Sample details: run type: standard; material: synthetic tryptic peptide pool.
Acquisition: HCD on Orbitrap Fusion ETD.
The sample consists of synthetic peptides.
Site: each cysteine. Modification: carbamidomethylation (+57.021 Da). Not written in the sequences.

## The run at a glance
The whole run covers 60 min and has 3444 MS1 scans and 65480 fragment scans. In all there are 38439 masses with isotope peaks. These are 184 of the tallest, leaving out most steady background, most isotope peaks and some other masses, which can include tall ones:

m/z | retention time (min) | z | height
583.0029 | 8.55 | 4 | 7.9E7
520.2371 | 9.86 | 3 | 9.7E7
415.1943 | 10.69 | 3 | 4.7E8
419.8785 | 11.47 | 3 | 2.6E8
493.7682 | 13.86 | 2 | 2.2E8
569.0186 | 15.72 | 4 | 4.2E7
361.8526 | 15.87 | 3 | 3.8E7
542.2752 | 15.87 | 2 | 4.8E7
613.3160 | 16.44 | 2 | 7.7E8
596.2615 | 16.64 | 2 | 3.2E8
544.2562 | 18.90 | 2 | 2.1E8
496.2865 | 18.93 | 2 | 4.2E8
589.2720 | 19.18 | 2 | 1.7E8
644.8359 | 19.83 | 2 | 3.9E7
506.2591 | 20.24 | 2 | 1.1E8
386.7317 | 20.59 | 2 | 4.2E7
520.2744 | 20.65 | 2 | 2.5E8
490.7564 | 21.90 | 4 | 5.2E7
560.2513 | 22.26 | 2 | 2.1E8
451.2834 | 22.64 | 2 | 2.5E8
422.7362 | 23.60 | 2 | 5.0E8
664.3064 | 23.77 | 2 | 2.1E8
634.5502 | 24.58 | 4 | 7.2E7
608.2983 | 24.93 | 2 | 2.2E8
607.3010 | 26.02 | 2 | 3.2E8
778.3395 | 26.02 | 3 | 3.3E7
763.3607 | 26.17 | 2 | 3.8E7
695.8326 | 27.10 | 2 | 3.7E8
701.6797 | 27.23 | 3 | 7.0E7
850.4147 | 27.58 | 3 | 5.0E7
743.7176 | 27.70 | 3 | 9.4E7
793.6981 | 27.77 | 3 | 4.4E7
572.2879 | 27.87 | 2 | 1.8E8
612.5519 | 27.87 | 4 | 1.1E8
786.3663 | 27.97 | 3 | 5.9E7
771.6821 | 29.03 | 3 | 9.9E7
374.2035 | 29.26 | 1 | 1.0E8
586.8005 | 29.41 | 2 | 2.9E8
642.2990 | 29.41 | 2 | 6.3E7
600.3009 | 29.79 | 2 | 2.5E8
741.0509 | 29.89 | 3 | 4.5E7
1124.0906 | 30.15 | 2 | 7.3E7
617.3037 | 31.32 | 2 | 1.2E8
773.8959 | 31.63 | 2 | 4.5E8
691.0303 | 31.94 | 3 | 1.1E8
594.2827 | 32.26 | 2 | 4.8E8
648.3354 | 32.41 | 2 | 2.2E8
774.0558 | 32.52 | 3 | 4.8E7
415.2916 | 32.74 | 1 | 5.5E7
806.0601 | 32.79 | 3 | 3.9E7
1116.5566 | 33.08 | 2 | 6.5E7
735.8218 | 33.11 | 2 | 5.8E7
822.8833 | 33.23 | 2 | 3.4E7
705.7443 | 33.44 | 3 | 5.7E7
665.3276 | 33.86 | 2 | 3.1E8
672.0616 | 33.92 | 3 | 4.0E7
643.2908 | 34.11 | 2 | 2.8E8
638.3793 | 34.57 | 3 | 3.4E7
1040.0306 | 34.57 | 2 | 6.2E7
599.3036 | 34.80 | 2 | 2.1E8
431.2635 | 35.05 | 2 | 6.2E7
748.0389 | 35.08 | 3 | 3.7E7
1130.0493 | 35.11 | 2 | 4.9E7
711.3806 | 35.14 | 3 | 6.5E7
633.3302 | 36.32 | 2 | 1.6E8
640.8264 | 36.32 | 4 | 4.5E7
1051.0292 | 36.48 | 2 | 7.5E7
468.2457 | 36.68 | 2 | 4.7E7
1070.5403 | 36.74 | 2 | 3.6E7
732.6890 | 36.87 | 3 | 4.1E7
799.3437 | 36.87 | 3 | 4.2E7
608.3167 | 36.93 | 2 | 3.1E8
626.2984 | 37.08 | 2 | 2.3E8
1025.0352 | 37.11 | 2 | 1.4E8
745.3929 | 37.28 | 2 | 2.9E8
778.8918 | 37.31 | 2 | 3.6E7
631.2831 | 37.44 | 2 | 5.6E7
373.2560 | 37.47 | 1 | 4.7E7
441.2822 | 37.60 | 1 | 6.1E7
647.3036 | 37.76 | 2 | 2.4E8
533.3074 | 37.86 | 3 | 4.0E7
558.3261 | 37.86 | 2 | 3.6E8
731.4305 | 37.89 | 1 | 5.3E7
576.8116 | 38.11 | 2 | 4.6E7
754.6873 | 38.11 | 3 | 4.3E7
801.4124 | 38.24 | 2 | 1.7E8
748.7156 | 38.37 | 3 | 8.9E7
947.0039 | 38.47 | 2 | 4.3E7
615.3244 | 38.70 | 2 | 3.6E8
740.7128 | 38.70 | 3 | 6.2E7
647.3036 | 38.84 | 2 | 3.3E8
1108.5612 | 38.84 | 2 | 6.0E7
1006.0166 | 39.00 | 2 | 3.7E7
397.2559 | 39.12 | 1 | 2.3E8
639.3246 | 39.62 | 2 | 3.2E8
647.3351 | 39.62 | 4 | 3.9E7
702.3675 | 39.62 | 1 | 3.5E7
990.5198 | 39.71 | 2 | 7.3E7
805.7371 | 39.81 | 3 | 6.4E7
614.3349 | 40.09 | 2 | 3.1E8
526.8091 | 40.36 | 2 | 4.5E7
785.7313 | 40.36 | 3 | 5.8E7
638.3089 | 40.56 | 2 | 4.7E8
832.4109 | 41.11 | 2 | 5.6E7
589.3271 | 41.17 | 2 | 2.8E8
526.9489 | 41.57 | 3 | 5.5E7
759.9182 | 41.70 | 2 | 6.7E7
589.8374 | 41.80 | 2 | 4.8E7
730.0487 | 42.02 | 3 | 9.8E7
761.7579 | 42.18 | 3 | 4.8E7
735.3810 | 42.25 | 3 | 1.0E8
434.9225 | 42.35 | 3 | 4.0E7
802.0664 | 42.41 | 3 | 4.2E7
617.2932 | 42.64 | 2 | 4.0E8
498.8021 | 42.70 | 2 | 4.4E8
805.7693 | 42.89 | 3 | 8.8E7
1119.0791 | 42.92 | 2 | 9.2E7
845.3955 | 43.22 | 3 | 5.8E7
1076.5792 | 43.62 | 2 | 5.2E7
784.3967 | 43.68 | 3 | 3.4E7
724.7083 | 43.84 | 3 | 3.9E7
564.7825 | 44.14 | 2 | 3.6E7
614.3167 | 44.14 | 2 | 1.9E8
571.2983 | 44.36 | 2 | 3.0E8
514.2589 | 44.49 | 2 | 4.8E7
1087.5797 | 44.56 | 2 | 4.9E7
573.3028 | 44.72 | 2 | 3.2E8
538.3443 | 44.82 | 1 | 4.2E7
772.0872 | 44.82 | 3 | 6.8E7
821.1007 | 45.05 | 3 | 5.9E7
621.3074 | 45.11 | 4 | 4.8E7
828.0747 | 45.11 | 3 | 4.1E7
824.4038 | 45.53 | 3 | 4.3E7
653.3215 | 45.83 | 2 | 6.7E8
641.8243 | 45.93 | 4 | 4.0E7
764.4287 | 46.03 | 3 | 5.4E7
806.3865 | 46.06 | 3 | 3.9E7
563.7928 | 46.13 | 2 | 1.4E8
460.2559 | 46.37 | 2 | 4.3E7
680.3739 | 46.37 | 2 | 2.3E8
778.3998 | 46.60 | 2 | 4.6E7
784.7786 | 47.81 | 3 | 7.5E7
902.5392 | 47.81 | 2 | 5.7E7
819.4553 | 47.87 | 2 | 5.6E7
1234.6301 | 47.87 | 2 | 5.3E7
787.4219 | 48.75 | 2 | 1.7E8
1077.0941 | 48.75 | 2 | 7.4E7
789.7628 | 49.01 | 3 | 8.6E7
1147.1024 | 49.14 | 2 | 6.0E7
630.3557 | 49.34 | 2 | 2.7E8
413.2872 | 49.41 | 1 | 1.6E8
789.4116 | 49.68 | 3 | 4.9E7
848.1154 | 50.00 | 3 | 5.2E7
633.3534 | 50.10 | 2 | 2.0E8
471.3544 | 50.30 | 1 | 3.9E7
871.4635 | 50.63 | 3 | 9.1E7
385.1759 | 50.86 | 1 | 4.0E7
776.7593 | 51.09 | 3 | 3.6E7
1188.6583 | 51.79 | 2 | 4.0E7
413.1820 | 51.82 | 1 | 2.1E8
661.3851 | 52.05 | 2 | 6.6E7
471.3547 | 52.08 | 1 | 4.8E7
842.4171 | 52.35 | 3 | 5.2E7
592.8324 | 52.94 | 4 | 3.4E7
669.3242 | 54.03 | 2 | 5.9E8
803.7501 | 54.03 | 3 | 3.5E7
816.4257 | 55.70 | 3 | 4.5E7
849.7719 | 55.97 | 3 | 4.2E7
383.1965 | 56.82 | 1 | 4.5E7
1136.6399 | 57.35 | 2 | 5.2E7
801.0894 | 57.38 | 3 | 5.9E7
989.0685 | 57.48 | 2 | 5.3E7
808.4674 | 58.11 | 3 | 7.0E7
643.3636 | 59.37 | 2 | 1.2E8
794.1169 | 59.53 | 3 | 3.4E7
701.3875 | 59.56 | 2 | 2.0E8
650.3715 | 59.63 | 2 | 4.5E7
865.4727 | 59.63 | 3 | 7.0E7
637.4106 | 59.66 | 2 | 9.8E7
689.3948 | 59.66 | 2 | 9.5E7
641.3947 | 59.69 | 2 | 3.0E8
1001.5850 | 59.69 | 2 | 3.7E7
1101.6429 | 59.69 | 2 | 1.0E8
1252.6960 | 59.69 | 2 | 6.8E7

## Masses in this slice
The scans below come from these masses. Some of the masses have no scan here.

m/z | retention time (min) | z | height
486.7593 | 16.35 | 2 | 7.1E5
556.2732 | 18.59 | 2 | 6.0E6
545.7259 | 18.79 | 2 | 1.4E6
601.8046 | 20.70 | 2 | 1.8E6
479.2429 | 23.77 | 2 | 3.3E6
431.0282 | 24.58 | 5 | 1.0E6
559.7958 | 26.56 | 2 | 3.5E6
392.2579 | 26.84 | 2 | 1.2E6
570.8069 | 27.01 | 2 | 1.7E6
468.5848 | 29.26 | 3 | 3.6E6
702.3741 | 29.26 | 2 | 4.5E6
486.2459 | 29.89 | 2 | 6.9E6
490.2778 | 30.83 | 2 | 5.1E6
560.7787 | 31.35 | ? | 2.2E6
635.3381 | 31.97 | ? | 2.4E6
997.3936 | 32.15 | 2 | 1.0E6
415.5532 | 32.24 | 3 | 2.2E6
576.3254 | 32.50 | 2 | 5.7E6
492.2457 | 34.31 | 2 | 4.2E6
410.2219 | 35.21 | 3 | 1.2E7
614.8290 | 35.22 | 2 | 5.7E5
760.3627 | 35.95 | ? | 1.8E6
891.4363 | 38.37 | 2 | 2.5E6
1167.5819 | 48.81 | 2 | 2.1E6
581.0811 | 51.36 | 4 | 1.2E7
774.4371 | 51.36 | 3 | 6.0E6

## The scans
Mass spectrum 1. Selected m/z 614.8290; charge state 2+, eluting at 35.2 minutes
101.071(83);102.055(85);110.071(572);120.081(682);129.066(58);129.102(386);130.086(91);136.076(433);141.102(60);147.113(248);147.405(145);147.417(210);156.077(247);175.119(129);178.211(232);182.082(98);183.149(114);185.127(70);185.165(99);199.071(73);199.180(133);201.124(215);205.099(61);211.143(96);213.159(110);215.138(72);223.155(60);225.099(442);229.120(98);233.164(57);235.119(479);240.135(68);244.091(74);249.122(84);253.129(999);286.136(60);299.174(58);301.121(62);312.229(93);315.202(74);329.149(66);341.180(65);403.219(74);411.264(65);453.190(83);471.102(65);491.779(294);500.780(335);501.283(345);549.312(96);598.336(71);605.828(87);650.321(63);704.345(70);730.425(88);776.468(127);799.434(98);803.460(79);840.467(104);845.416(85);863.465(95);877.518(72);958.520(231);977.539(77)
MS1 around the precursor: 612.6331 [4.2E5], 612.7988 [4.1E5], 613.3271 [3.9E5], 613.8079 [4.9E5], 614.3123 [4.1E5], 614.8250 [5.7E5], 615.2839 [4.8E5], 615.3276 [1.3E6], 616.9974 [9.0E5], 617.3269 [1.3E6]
Assignment: MPHSPLISIPH
Chance of being right: 0.99
What each peak is: 110.07 is immonium H | 156.08 is y1 | 235.12 is y2-H2O | 253.13 is y2 | 411.26 is internal SPLI | 453.19 is b4 | 491.78 is y9-H2O++ | 500.78 is y9++ | 501.28 is y9++ M+1 | 549.31 is y10++ | 605.83 is p-H2O++ | 776.47 is y7 | 958.52 is b9-H2O

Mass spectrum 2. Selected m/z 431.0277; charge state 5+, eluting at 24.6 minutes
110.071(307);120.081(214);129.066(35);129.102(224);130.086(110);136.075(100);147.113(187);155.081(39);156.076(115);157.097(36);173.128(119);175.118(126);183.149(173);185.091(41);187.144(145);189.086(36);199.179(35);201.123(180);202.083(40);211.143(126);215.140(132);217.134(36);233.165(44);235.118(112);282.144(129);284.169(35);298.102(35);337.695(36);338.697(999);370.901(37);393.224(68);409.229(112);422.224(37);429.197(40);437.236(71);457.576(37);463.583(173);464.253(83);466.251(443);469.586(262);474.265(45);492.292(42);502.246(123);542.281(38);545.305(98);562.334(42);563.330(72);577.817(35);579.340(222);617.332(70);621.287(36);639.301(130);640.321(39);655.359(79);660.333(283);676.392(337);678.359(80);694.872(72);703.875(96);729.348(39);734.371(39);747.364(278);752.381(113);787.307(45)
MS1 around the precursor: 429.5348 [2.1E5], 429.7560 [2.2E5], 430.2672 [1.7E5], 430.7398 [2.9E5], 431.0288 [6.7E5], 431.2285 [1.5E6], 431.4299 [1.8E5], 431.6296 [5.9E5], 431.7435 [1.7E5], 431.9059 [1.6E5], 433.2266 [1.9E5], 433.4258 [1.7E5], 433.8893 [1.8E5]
Assignment: not identified

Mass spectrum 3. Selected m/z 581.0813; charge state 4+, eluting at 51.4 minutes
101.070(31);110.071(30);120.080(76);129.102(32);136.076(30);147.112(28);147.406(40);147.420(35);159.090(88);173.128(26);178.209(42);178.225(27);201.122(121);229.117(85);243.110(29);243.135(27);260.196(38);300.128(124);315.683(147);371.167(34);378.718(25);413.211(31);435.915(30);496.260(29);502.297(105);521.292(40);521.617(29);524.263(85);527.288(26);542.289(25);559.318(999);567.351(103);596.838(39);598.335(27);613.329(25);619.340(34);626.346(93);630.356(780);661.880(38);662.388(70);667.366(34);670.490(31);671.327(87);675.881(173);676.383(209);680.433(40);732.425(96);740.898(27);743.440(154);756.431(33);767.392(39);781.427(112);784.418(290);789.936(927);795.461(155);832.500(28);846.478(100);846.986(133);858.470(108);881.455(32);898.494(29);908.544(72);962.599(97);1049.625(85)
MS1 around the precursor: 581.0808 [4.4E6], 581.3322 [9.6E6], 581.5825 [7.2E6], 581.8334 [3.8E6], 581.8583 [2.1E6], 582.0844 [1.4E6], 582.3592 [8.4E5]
Assignment: WSLHFLPKLEVLDLAGNQLK
Chance of being right: 0.99
What each peak is: 101.07 is immonium Q | 110.07 is immonium H | 120.08 is immonium F | 129.10 is y1-H2O | 147.11 is y1 | 159.09 is immonium W | 173.13 is internal SL-CO | 201.12 is internal SL | 229.12 is internal EV | 243.11 is internal NQ | 243.14 is internal LE | 260.20 is y2 | 300.13 is internal GNQ | 315.68 is y6++ | 371.17 is internal AGNQ | 413.21 is internal GNQL | 496.26 is a4 | 502.30 is y4 | 524.26 is b4 | 542.29 is y5-NH3 | 559.32 is y5 | 567.35 is internal PKLEV | 613.33 is y6-NH3 | 626.35 is b10++ | 630.36 is y6 | 667.37 is b11-NH3++ | 671.33 is b5 | 675.88 is b11++ | 676.38 is b11++ M+1 | 680.43 is internal PKLEVL | 732.43 is b12++ | 743.44 is y7 | 781.43 is b13-NH3++ | 784.42 is b6 | 789.94 is b13++ | 846.48 is b14++ | 846.99 is b14++ M+1 | 858.47 is y8

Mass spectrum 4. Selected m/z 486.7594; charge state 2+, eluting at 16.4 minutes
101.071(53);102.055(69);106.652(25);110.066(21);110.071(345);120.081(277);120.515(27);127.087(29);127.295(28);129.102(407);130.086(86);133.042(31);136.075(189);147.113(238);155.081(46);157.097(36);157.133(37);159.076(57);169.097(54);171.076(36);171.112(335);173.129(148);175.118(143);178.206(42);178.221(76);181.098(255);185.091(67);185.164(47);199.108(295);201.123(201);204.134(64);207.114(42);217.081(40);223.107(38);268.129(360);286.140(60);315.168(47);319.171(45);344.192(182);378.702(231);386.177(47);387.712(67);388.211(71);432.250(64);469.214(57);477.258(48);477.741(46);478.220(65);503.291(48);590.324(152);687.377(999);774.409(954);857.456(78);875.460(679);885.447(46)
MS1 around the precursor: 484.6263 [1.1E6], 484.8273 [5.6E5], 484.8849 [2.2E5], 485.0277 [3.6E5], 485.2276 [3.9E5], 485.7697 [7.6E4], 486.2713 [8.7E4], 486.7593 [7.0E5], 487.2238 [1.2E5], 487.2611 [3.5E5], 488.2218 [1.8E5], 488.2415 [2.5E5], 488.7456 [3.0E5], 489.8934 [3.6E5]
Assignment: PTSPSALGSR
Chance of being right: 0.99
What each peak is: 157.10 is internal SP-CO | 159.08 is internal SA | 171.11 is a2 | 175.12 is y1 | 181.10 is b2-H2O | 185.09 is internal SP | 199.11 is b2 | 268.13 is b3-H2O | 286.14 is b3 | 319.17 is y3 | 344.19 is y7++ | 378.70 is y8-H2O++ | 387.71 is y8++ | 432.25 is y4 | 503.29 is y5 | 590.32 is y6 | 687.38 is y7 | 774.41 is y8 | 857.46 is y9-H2O | 875.46 is y9

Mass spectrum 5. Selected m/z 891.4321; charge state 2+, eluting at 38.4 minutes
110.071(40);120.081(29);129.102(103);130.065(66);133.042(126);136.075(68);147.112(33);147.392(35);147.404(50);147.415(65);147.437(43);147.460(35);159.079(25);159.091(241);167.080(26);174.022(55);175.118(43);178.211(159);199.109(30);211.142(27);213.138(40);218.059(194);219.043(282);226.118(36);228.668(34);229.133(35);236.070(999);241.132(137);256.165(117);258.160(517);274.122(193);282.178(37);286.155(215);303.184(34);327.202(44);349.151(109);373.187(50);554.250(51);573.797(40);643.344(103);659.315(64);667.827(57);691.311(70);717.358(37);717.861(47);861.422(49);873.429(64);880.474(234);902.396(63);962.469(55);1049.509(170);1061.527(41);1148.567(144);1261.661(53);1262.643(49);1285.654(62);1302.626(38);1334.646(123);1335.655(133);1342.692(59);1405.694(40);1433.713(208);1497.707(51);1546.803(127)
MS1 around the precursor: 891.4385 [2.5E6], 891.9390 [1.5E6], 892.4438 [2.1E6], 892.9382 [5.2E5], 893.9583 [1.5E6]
Assignment: WVSSLAVHPAGDNVICG
Chance of being right: 0.80
What each peak is: 110.07 is immonium H | 133.04 is immonium C(cam) | 159.09 is immonium W | 218.06 is y2-H2O | 226.12 is internal PAG | 236.07 is y2 | 258.16 is a2 | 274.12 is internal IC | 286.16 is b2 | 327.20 is internal NVI | 349.15 is y3 | 373.19 is b3 | 554.25 is internal PAGDNV | 659.32 is b13-NH3++ | 667.83 is b13++ | 717.36 is b14++ | 717.86 is b14++ M+1 | 880.47 is b8 | 902.40 is y9 | 1334.65 is b13 | 1335.66 is b13 M+1 | 1433.71 is b14 | 1546.80 is b15

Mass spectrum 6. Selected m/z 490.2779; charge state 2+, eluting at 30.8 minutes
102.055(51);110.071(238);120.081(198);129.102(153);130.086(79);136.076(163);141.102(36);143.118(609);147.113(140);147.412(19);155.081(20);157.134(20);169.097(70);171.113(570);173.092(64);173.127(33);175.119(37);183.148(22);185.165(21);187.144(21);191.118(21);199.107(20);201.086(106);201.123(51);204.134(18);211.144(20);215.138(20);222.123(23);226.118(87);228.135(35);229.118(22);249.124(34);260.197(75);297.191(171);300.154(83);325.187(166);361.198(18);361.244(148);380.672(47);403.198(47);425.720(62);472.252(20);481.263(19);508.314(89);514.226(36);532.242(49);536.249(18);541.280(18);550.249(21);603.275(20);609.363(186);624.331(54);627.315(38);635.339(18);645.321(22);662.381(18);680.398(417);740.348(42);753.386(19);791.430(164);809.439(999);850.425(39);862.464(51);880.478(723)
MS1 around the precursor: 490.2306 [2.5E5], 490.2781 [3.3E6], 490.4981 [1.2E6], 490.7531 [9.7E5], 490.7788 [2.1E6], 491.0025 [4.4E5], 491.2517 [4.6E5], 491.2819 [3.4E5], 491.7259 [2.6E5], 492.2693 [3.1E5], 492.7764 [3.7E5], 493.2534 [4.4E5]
Assignment: VAEATFTLK
Chance of being right: 0.99
What each peak is: 102.06 is immonium E | 120.08 is immonium F | 129.10 is y1-H2O | 130.09 is y1-NH3 | 143.12 is a2 | 147.11 is y1 | 155.08 is internal AT-H2O | 171.11 is b2 | 173.09 is internal AT | 187.14 is internal TL-CO | 201.09 is internal AE | 215.14 is internal TL | 249.12 is internal TF | 260.20 is y2 | 300.15 is b3 | 361.24 is y3 | 508.31 is y4 | 609.36 is y5 | 662.38 is y6-H2O | 680.40 is y6 | 791.43 is y7-H2O | 809.44 is y7 | 862.46 is y8-H2O | 880.48 is y8

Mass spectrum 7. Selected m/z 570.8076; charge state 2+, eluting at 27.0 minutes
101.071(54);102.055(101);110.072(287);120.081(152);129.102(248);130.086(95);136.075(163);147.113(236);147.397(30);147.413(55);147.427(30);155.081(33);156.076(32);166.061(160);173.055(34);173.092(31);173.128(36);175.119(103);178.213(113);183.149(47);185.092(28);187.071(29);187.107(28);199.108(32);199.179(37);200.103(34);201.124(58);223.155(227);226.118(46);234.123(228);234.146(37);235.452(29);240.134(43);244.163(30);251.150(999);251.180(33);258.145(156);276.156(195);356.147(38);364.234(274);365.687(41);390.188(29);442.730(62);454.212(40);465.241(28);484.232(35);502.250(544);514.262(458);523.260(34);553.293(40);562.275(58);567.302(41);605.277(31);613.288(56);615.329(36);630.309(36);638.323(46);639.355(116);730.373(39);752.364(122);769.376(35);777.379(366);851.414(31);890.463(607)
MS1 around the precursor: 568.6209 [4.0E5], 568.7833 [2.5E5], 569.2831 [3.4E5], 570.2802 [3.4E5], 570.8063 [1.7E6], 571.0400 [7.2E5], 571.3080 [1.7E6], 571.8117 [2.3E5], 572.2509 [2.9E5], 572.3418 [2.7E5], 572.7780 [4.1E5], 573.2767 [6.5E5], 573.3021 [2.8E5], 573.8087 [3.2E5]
Assignment: LHIFQPEEK
Chance of being right: 0.99
What each peak is: 101.07 is immonium Q | 102.06 is immonium E | 110.07 is immonium H | 120.08 is immonium F | 129.10 is y1-H2O | 130.09 is y1-NH3 | 147.11 is y1 | 223.16 is a2 | 226.12 is internal QP | 251.15 is b2 | 258.15 is y2-H2O | 276.16 is y2 | 356.15 is internal PEE | 364.23 is b3 | 502.25 is y4 | 514.26 is y8++ | 613.29 is y5-NH3 | 630.31 is y5 | 639.36 is b5 | 777.38 is y6 | 890.46 is y7

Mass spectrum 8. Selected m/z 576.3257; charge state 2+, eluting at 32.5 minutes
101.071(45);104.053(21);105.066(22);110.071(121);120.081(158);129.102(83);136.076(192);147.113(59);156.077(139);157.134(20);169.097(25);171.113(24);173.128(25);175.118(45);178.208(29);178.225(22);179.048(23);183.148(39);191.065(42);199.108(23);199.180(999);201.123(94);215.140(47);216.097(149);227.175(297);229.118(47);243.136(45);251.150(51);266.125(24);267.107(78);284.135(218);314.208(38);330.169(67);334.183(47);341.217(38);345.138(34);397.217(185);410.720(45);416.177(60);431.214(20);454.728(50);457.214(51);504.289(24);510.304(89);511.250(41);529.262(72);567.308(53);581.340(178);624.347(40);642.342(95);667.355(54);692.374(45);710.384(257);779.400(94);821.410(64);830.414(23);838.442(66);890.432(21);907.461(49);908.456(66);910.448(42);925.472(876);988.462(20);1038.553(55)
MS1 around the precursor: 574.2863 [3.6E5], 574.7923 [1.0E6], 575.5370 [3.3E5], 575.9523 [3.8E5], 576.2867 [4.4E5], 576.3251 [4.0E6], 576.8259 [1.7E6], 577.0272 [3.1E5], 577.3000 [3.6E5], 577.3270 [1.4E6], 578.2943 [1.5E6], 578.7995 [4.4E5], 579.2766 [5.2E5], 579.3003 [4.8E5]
Assignment: LISQEALLHQ
Chance of being right: 0.99
What each peak is: 101.07 is immonium Q | 110.07 is immonium H | 173.13 is internal IS-CO | 199.18 is a2 | 201.12 is internal IS | 216.10 is internal SQ | 227.18 is b2 | 251.15 is internal LH | 266.13 is y2-H2O | 267.11 is y2-NH3 | 284.14 is y2 | 314.21 is b3 | 345.14 is internal SQE | 397.22 is y3 | 410.72 is y7-H2O++ | 416.18 is internal SQEA | 454.73 is y8-NH3++ | 510.30 is y4 | 581.34 is y5 | 642.34 is b6 | 692.37 is y6-H2O | 710.38 is y6 | 821.41 is y7-NH3 | 838.44 is y7 | 907.46 is y8-H2O | 908.46 is y8-NH3 | 925.47 is y8 | 1038.55 is y9

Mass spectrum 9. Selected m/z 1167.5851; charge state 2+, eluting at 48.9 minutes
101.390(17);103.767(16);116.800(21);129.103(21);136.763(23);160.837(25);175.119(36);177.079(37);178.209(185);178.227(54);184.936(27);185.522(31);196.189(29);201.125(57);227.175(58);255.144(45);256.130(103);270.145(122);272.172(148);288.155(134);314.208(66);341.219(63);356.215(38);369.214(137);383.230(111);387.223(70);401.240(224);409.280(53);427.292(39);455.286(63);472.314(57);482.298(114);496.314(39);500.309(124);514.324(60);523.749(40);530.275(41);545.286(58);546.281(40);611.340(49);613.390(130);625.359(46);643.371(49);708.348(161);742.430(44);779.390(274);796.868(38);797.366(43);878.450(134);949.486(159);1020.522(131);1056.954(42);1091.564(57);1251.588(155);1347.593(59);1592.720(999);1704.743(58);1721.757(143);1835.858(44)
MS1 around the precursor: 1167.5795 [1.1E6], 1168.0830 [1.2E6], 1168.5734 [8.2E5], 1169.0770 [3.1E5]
Assignment: VSSLLLEPEDCAAAVAYCLPR
Chance of being right: 0.90
What each peak is: 175.12 is y1 | 201.13 is internal SL | 227.18 is internal LL | 255.14 is y2-NH3 | 256.13 is b3-H2O | 270.15 is internal SSL-H2O | 272.17 is y2 | 288.16 is internal SSL | 314.21 is internal SLL | 356.22 is internal LLE | 369.21 is b4-H2O | 387.22 is b4 | 401.24 is internal SSLL | 427.29 is internal SLLL | 472.31 is a5 | 482.30 is b5-H2O | 500.31 is b5 | 545.29 is y4 | 546.28 is y10++ | 613.39 is b6 | 708.35 is y5 | 742.43 is b7 | 779.39 is y6 | 796.87 is y14++ | 797.37 is y14++ M+1 | 878.45 is y7 | 949.49 is y8 | 1020.52 is y9 | 1091.56 is y10 | 1251.59 is y11 | 1592.72 is y14 | 1704.74 is y15-NH3 | 1721.76 is y15

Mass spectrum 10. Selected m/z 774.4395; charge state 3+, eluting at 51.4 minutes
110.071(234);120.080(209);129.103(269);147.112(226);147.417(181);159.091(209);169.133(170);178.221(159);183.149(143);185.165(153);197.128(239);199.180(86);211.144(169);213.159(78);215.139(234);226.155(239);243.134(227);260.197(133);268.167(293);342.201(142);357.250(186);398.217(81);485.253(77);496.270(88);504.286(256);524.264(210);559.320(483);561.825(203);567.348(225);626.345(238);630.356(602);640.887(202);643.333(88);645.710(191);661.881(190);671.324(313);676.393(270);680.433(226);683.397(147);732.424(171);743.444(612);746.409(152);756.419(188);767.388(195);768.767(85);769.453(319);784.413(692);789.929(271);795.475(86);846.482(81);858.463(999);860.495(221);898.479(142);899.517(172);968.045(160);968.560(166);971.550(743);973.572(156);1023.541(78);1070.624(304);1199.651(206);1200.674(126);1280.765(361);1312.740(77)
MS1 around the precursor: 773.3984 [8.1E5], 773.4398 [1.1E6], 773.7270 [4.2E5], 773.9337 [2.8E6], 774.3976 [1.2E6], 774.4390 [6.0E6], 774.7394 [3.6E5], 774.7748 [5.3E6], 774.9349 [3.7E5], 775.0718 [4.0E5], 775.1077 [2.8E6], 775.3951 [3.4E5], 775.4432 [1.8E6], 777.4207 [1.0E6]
Same neutral mass as scan 3, at another charge and at about the same time. The peaks in common include that scan's b13++, b14++, y1, y2, y5, y6, y7 and y8.
Assignment: WSLHFLPKLEVLDLAGNQLK
Chance of being right: 0.99
What each peak is: 110.07 is immonium H | 120.08 is immonium F | 129.10 is y1-H2O | 147.11 is y1 | 159.09 is immonium W | 183.15 is internal LP-CO | 185.17 is internal VL-CO | 211.14 is internal LP | 213.16 is internal VL | 226.16 is internal PK | 243.13 is y4-NH3++ | 260.20 is y2 | 342.20 is internal LEV | 398.22 is internal LHF | 485.25 is internal SLHF | 496.27 is b8-H2O++ | 524.26 is b4 | 559.32 is y5 | 561.83 is b9++ | 567.35 is internal PKLEV | 626.35 is b10++ | 630.36 is y6 | 643.33 is a5 | 645.71 is y17+++ | 671.32 is b5 | 680.43 is internal PKLEVL | 683.40 is y18+++ | 732.42 is b12++ | 743.44 is y7 | 756.42 is a6 | 768.77 is p-NH3+++ | 769.45 is y14++ | 784.41 is b6 | 789.93 is b13++ | 846.48 is b14++ | 858.46 is y8 | 899.52 is y16++ | 968.05 is y17++ | 968.56 is y17++ M+1 | 971.55 is y9 | 1070.62 is y10 | 1199.65 is y11 | 1200.67 is y11 M+1 | 1312.74 is y12

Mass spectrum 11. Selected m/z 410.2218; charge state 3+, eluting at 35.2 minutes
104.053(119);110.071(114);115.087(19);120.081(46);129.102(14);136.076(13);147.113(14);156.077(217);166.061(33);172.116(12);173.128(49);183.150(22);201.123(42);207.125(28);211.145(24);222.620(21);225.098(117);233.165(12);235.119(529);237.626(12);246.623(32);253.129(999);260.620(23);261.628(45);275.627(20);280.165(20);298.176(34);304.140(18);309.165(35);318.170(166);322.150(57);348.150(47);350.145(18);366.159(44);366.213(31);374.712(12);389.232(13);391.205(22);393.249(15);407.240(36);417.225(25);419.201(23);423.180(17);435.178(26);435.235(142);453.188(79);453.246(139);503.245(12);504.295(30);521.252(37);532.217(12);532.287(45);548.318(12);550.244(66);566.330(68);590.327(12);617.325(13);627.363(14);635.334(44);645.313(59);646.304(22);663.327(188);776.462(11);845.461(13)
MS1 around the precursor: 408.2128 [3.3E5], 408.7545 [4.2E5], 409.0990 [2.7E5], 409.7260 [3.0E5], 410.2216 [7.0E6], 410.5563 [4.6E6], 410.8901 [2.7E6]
The same neutral mass as scan 1, at another charge and at about the same time. Recurring here: that scan's b4, y1, y2 and y7.
Assignment: MPHSPLISIPH
Chance of being right: 0.99
What each peak is: 104.05 is immonium M | 110.07 is immonium H | 156.08 is y1 | 173.13 is internal IS-CO | 183.15 is internal PL-CO | 201.12 is internal IS | 211.15 is internal PL | 225.10 is internal HS | 235.12 is y2-H2O | 253.13 is y2 | 275.63 is b5++ | 280.17 is internal SPL-H2O | 298.18 is internal SPL | 304.14 is internal PHS-H2O | 322.15 is internal PHS | 348.15 is b3-H2O | 366.16 is b3 | 366.21 is y3 | 419.20 is internal PHSP | 435.18 is b4-H2O | 435.24 is y4-H2O | 453.19 is b4 | 453.25 is y4 | 532.29 is internal PHSPL | 548.32 is y5-H2O | 550.24 is b5 | 566.33 is y5 | 635.33 is a6 | 645.31 is b6-H2O | 663.33 is b6 | 776.46 is y7

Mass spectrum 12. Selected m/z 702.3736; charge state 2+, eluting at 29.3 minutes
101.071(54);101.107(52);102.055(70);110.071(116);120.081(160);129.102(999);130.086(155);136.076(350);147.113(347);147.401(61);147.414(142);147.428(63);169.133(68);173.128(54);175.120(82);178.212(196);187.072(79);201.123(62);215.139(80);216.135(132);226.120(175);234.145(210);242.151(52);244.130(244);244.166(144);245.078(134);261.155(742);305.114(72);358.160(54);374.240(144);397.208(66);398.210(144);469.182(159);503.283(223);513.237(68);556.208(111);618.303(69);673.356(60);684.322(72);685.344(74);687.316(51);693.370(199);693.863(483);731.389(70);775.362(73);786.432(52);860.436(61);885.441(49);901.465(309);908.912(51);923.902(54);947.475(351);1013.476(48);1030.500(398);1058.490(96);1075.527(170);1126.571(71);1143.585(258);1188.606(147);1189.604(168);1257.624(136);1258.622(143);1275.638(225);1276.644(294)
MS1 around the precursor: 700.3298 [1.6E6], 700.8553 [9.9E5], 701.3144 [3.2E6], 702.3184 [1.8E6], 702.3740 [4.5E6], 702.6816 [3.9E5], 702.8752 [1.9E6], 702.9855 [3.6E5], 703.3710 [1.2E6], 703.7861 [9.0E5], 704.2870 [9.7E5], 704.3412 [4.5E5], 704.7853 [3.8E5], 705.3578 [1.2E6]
Assignment: KSLQSELDEINK
Chance of being right: 0.99
What each peak is: 101.07 is immonium Q | 101.11 is a1 | 102.06 is immonium E | 129.10 is y1-H2O | 130.09 is y1-NH3 | 147.11 is y1 | 173.13 is internal SL-CO | 201.12 is internal SL | 216.14 is b2 | 242.15 is internal LQ | 244.13 is y2-NH3 | 245.08 is internal DE | 261.16 is y2 | 358.16 is internal ELD | 374.24 is y3 | 503.28 is y4 | 618.30 is y5 | 673.36 is b6 | 693.37 is p-H2O++ | 693.86 is p-NH3++ | 731.39 is y6 | 786.43 is b7 | 860.44 is y7 | 901.47 is b8 | 947.48 is y8 | 1013.48 is b9-NH3 | 1030.50 is b9 | 1058.49 is y9-NH3 | 1075.53 is y9 | 1126.57 is b10-NH3 | 1143.59 is b10 | 1188.61 is y10 | 1189.60 is y10 M+1 | 1257.62 is b11 | 1258.62 is y11-NH3 | 1275.64 is y11 | 1276.64 is y11 M+1

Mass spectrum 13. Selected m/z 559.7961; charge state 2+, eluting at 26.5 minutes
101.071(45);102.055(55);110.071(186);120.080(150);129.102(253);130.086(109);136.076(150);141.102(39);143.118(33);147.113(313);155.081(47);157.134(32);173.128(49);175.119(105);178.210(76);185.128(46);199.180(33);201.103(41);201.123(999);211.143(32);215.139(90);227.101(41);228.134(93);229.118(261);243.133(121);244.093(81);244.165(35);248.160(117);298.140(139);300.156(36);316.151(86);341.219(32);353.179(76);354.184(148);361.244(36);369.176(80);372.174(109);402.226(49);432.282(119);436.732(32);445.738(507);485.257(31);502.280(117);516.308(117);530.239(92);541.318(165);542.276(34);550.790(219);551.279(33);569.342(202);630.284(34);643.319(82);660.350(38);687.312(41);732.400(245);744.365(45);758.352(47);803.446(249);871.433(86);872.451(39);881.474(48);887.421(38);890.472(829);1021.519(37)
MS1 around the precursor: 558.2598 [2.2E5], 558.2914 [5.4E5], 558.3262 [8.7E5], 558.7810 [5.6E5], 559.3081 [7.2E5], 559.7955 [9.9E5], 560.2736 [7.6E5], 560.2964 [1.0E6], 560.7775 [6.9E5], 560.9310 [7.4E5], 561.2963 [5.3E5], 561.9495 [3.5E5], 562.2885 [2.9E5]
Assignment: DLSAYHALTK
Chance of being right: 0.99
What each peak is: 110.07 is immonium H | 129.10 is y1-H2O | 130.09 is y1-NH3 | 136.08 is immonium Y | 147.11 is y1 | 157.13 is internal AL-CO | 185.13 is internal AL | 201.12 is a2 | 215.14 is internal LT | 229.12 is b2 | 248.16 is y2 | 298.14 is b3-H2O | 316.15 is b3 | 361.24 is y3 | 369.18 is b4-H2O | 402.23 is y7++ | 432.28 is y4 | 436.73 is y8-H2O++ | 445.74 is y8++ | 485.26 is internal YHAL | 502.28 is y9++ | 550.79 is p-H2O++ | 551.28 is p-NH3++ | 569.34 is y5 | 687.31 is b6 | 732.40 is y6 | 758.35 is b7 | 803.45 is y7 | 871.43 is b8 | 872.45 is y8-H2O | 890.47 is y8

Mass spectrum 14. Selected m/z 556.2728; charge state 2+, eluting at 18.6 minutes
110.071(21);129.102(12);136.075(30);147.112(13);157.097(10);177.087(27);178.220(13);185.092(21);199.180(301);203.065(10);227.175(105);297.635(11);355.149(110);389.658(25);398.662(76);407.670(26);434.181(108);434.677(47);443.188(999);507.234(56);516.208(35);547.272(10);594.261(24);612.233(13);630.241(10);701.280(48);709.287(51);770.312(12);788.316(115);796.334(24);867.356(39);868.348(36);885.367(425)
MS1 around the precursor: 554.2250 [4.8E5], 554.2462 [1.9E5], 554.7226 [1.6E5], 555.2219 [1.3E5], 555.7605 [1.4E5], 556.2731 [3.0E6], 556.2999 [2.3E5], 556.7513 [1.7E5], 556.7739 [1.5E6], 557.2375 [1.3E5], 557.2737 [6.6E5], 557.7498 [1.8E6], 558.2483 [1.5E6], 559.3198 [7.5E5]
Assignment: LLPSANHSDSA
Chance of being right: 0.99
What each peak is: 110.07 is immonium H | 157.10 is internal PS-CO | 177.09 is y2 | 185.09 is internal PS | 199.18 is a2 | 203.07 is internal SD | 227.18 is b2 | 434.18 is y9-H2O++ | 434.68 is y9-NH3++ | 443.19 is y9++ | 507.23 is internal PSANH | 516.21 is y5 | 594.26 is internal PSANHS | 612.23 is y6-H2O | 630.24 is y6 | 701.28 is y7 | 788.32 is y8 | 867.36 is y9-H2O | 868.35 is y9-NH3 | 885.37 is y9

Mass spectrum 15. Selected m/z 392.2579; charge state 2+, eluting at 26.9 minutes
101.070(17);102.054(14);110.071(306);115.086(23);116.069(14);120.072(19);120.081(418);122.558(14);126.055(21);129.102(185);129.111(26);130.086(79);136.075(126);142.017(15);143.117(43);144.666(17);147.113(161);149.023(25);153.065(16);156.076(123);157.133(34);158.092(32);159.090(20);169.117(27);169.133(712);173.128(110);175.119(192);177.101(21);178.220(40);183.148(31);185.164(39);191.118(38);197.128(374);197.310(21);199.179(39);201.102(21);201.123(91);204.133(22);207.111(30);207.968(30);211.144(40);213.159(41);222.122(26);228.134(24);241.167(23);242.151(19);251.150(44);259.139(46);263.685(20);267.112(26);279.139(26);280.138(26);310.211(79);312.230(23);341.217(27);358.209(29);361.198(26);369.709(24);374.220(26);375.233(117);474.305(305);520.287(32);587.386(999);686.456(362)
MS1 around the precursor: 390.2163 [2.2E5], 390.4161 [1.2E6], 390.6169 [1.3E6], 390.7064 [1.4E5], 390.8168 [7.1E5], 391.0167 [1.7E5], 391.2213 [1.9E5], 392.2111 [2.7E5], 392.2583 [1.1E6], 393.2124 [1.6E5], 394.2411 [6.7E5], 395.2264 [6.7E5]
Assignment: PVLVVTR
Chance of being right: 0.99
What each peak is: 129.11 is immonium R | 158.09 is y1-NH3 | 169.13 is a2 | 173.13 is internal VT-CO | 175.12 is y1 | 185.16 is internal VL-CO | 197.13 is b2 | 201.12 is internal VT | 213.16 is internal VL | 259.14 is y2-NH3 | 310.21 is b3 | 312.23 is internal VLV | 358.21 is y3-NH3 | 375.23 is y3 | 474.31 is y4 | 587.39 is y5 | 686.46 is y6

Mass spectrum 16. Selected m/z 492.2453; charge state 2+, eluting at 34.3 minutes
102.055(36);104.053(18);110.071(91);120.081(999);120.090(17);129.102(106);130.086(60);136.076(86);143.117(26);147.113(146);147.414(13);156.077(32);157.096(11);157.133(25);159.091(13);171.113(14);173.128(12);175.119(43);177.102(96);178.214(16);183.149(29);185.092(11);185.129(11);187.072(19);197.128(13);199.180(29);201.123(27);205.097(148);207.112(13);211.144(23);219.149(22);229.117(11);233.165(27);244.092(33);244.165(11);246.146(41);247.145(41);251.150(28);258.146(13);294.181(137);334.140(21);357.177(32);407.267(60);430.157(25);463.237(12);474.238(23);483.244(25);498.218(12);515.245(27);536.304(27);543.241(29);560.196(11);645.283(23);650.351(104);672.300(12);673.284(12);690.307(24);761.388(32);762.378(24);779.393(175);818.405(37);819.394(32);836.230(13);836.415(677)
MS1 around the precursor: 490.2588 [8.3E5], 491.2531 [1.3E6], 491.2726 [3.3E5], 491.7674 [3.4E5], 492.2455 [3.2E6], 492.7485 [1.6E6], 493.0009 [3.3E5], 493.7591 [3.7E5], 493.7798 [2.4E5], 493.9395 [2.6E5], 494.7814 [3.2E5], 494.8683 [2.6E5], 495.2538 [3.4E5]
Assignment: FGENELFK
Chance of being right: 0.99
What each peak is: 102.06 is immonium E | 120.08 is immonium F | 129.10 is y1-H2O | 130.09 is y1-NH3 | 147.11 is y1 | 177.10 is a2 | 187.07 is internal GE | 205.10 is b2 | 244.09 is internal EN | 294.18 is y2 | 334.14 is b3 | 357.18 is internal NEL | 407.27 is y3 | 430.16 is internal GENE | 483.24 is p-H2O++ | 536.30 is y4 | 560.20 is b5-NH3 | 650.35 is y5 | 672.30 is b6-H2O | 673.28 is b6-NH3 | 690.31 is b6 | 761.39 is y6-H2O | 762.38 is y6-H2O M+1 | 779.39 is y6 | 818.41 is y7-H2O | 836.42 is y7

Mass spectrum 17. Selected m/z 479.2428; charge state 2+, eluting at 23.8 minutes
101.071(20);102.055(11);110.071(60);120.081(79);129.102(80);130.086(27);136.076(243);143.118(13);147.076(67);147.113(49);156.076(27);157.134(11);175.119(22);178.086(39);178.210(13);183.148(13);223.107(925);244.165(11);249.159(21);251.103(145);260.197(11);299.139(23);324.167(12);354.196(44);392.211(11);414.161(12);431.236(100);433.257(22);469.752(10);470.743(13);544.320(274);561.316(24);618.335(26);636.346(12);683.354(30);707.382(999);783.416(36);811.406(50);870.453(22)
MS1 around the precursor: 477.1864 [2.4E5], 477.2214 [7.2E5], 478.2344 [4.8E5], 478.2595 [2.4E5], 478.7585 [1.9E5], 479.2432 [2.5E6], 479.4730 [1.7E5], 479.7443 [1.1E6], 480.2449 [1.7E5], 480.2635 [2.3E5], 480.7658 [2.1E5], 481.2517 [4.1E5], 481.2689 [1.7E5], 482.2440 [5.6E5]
Assignment: SYYLRGAGA
Chance of being right: 0.99
What each peak is: 136.08 is immonium Y | 147.08 is y2 | 223.11 is a2 | 251.10 is b2 | 354.20 is y7++ | 431.24 is y5 | 433.26 is internal YLR | 544.32 is y6 | 683.35 is b5 | 707.38 is y7 | 783.42 is a7 | 811.41 is b7 | 870.45 is y8

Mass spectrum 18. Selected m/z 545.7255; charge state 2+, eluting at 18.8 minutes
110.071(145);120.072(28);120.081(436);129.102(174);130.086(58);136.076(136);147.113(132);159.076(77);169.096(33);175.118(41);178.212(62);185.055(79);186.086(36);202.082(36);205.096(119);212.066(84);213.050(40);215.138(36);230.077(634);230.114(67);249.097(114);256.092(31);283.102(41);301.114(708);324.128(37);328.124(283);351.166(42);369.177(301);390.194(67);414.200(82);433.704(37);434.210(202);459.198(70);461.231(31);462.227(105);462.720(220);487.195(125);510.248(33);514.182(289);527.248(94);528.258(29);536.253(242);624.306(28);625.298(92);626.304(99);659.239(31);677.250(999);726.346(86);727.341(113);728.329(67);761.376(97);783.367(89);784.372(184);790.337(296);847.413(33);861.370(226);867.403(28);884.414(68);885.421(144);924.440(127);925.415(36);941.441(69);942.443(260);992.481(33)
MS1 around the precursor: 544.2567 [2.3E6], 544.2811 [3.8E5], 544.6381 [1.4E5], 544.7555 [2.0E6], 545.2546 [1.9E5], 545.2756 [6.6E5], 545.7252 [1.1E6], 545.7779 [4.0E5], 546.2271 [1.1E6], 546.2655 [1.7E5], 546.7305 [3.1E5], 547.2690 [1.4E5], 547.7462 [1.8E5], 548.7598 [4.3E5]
Assignment: DNAIYGEHGD
Chance of being right: 0.99
What each peak is: 110.07 is immonium H | 136.08 is immonium Y | 186.09 is internal NA | 202.08 is a2 | 212.07 is b2-H2O | 213.05 is b2-NH3 | 230.08 is b2 | 283.10 is b3-H2O | 301.11 is b3 | 324.13 is internal GEH | 328.12 is y3 | 414.20 is b4 | 462.23 is internal NAIY | 487.20 is internal YGEH | 514.18 is y5 | 659.24 is y6-H2O | 677.25 is y6 | 790.34 is y7 | 861.37 is y8

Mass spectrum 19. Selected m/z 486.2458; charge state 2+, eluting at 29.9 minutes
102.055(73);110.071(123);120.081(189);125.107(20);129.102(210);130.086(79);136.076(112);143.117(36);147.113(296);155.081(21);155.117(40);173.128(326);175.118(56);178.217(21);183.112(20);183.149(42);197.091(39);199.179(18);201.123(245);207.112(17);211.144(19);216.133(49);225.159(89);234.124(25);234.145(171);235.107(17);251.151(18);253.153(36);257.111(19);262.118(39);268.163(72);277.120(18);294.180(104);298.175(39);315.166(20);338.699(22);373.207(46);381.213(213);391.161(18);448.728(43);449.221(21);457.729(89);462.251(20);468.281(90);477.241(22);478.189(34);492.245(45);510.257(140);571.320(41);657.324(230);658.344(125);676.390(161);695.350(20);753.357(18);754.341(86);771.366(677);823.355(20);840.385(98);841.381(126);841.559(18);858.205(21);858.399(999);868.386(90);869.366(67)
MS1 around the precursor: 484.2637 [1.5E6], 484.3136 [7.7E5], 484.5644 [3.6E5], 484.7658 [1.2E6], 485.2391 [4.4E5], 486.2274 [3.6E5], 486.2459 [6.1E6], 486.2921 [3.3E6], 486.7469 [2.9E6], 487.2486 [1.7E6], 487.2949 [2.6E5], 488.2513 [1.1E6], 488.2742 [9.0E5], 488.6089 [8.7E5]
Assignment: LSNFESFK
Chance of being right: 0.99
What each peak is: 102.06 is immonium E | 120.08 is immonium F | 129.10 is y1-H2O | 130.09 is y1-NH3 | 147.11 is y1 | 173.13 is a2 | 183.11 is b2-H2O | 201.12 is b2 | 207.11 is internal SF-CO | 234.12 is internal NF-CO | 235.11 is internal SF | 262.12 is internal NF | 277.12 is internal FE | 294.18 is y2 | 315.17 is b3 | 381.21 is y3 | 391.16 is internal NFE | 477.24 is p-H2O++ | 478.19 is internal SNFE | 492.25 is y4-H2O | 510.26 is y4 | 657.32 is y5 | 753.36 is y6-H2O | 754.34 is y6-NH3 | 771.37 is y6 | 840.39 is y7-H2O | 858.40 is y7

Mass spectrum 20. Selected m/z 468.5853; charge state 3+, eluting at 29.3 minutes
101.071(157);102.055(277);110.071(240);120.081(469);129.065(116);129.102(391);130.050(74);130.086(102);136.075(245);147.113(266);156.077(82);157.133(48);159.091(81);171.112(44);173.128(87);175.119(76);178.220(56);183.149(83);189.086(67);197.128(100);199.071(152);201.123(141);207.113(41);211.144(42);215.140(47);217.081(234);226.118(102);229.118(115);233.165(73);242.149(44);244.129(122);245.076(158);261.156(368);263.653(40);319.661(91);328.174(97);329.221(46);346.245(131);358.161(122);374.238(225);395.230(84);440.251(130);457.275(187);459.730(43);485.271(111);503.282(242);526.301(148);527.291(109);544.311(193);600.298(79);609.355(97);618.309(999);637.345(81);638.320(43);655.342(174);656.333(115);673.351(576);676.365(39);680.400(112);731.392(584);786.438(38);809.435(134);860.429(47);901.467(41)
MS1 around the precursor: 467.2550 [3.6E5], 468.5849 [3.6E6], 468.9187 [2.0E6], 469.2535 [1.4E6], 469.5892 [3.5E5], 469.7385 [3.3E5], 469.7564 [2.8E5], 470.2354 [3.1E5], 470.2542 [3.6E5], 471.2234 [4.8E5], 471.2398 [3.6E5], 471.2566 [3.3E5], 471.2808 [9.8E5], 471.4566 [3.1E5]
The same neutral mass as scan 12, at another charge and at about the same time. Shared peaks include that scan's b8, y1, y2, y3, y4, y5, y6 and y7.
Assignment: KSLQSELDEINK
Chance of being right: 0.99
What each peak is: 101.07 is immonium Q | 102.06 is immonium E | 129.10 is y1-H2O | 130.09 is y1-NH3 | 147.11 is y1 | 173.13 is internal SL-CO | 189.09 is internal SE-CO | 199.07 is internal SE-H2O | 201.12 is internal SL | 217.08 is internal SE | 229.12 is internal LD | 242.15 is internal LQ | 244.13 is y2-NH3 | 245.08 is internal DE | 261.16 is y2 | 263.65 is b5-H2O++ | 328.17 is b6-H2O++ | 329.22 is b3 | 358.16 is internal ELD | 374.24 is y3 | 440.25 is b4-NH3 | 457.28 is b4 | 485.27 is y4-H2O | 503.28 is y4 | 526.30 is b5-H2O | 527.29 is b5-NH3 | 544.31 is b5 | 600.30 is y5-H2O | 618.31 is y5 | 638.32 is y11++ | 655.34 is b6-H2O | 656.33 is b6-NH3 | 673.35 is b6 | 731.39 is y6 | 786.44 is b7 | 860.43 is y7 | 901.47 is b8

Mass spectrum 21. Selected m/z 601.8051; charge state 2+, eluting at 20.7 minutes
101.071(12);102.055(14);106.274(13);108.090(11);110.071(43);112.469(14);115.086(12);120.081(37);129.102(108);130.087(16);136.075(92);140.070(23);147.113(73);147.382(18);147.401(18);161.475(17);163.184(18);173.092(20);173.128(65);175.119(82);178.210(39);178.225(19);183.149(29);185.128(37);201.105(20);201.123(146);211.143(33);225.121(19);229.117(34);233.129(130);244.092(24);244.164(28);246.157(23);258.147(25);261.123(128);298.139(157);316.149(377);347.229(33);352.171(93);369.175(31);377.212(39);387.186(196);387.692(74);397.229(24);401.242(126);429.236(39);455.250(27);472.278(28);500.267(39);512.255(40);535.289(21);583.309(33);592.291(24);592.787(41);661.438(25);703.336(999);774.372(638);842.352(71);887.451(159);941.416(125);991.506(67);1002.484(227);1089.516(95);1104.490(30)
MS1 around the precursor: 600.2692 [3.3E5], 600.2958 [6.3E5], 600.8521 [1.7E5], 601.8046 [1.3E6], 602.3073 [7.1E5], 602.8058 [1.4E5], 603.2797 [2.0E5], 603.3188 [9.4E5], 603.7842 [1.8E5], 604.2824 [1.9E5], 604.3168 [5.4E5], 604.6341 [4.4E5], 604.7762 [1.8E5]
Assignment: LSDIAPNDTTR
Chance of being right: 0.99
What each peak is: 173.13 is a2 | 175.12 is y1 | 185.13 is internal IA | 201.12 is b2 | 229.12 is internal DI | 298.14 is b3-H2O | 316.15 is b3 | 352.17 is y6++ | 377.21 is y3 | 387.19 is internal SDIA | 387.69 is y7++ | 401.24 is a4 | 429.24 is b4 | 472.28 is a5 | 500.27 is b5 | 703.34 is y6 | 774.37 is y7 | 887.45 is y8 | 1002.48 is y9 | 1089.52 is y10

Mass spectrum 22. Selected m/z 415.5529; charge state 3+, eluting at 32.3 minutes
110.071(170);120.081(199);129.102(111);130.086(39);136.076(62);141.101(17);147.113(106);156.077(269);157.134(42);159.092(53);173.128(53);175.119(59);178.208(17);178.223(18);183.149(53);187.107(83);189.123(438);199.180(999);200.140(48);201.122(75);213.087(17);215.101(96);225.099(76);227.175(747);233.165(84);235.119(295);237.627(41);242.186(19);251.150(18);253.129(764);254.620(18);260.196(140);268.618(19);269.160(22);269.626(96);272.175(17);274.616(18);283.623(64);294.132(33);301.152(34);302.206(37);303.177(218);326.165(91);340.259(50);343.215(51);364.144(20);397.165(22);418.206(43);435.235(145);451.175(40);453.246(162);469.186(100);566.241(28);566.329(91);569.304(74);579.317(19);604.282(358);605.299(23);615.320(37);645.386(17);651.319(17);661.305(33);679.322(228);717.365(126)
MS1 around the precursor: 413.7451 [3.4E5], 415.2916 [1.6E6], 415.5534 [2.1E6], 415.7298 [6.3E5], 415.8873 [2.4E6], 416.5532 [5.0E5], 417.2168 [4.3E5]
Compared with scan 11, this peptide measures about 15.99 Da heavier. Shared peaks include scan 11's y1, y2, y4 and y5. Shifted by that mass, divided by the ion's charge: that scan's b4 to 469.19, b5 to 566.24, b5++ to 283.62, b6 to 679.32.
Assignment: M(+15.99)PHSPLISIPH
Chance of being right: 0.99
What each peak is: 110.07 is immonium H | 156.08 is y1 | 235.12 is y2-H2O | 253.13 is y2 | 274.62 is b5-H2O++ | 283.62 is b5++ | 364.14 is b3-H2O | 435.24 is y4-H2O | 451.18 is b4-H2O | 453.25 is y4 | 469.19 is b4 | 566.24 is b5 | 566.33 is y5 | 615.32 is b6-CH4SO | 651.32 is a6 | 661.31 is b6-H2O | 679.32 is b6

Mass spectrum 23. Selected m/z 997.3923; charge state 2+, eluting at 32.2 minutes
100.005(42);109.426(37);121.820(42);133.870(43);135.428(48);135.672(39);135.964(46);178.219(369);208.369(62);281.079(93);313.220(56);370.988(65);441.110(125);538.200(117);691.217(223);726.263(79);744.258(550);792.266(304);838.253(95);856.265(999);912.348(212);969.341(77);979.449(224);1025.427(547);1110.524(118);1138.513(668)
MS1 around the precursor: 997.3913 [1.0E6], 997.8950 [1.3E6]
Assignment: MDSHSGEPALLPCGTCDM(+15.99)
Chance of being right: 0.90
What each peak is: 281.08 is y2 | 441.11 is y3 | 691.22 is internal PCGTCD | 744.26 is b7 | 792.27 is y7-CH4SO | 838.25 is y7-H2O | 856.27 is y7 | 912.35 is b9 | 969.34 is y8 | 1025.43 is b10 | 1110.52 is a11 | 1138.51 is b11

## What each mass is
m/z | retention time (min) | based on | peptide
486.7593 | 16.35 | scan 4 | PTSPSALGSR
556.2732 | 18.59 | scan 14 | LLPSANHSDSA
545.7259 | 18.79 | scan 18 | DNAIYGEHGD
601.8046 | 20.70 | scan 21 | LSDIAPNDTTR
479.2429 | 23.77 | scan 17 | SYYLRGAGA
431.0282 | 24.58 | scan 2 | unlabelled
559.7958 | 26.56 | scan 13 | DLSAYHALTK
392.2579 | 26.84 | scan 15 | PVLVVTR
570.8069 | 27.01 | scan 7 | LHIFQPEEK
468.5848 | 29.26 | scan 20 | KSLQSELDEINK
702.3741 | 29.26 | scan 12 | KSLQSELDEINK
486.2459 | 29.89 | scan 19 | LSNFESFK
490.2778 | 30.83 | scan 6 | VAEATFTLK
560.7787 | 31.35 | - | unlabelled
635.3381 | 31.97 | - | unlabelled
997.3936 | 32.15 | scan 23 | MDSHSGEPALLPCGTCDM(+15.99)
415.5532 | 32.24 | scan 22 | M(+15.99)PHSPLISIPH
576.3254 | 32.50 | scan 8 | LISQEALLHQ
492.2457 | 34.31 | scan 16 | FGENELFK
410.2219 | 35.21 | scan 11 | MPHSPLISIPH
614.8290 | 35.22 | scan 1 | MPHSPLISIPH
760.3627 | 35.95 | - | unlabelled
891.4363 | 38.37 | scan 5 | WVSSLAVHPAGDNVICG (uncertain)
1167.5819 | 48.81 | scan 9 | VSSLLLEPEDCAAAVAYCLPR
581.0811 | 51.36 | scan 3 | WSLHFLPKLEVLDLAGNQLK
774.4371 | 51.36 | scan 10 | WSLHFLPKLEVLDLAGNQLK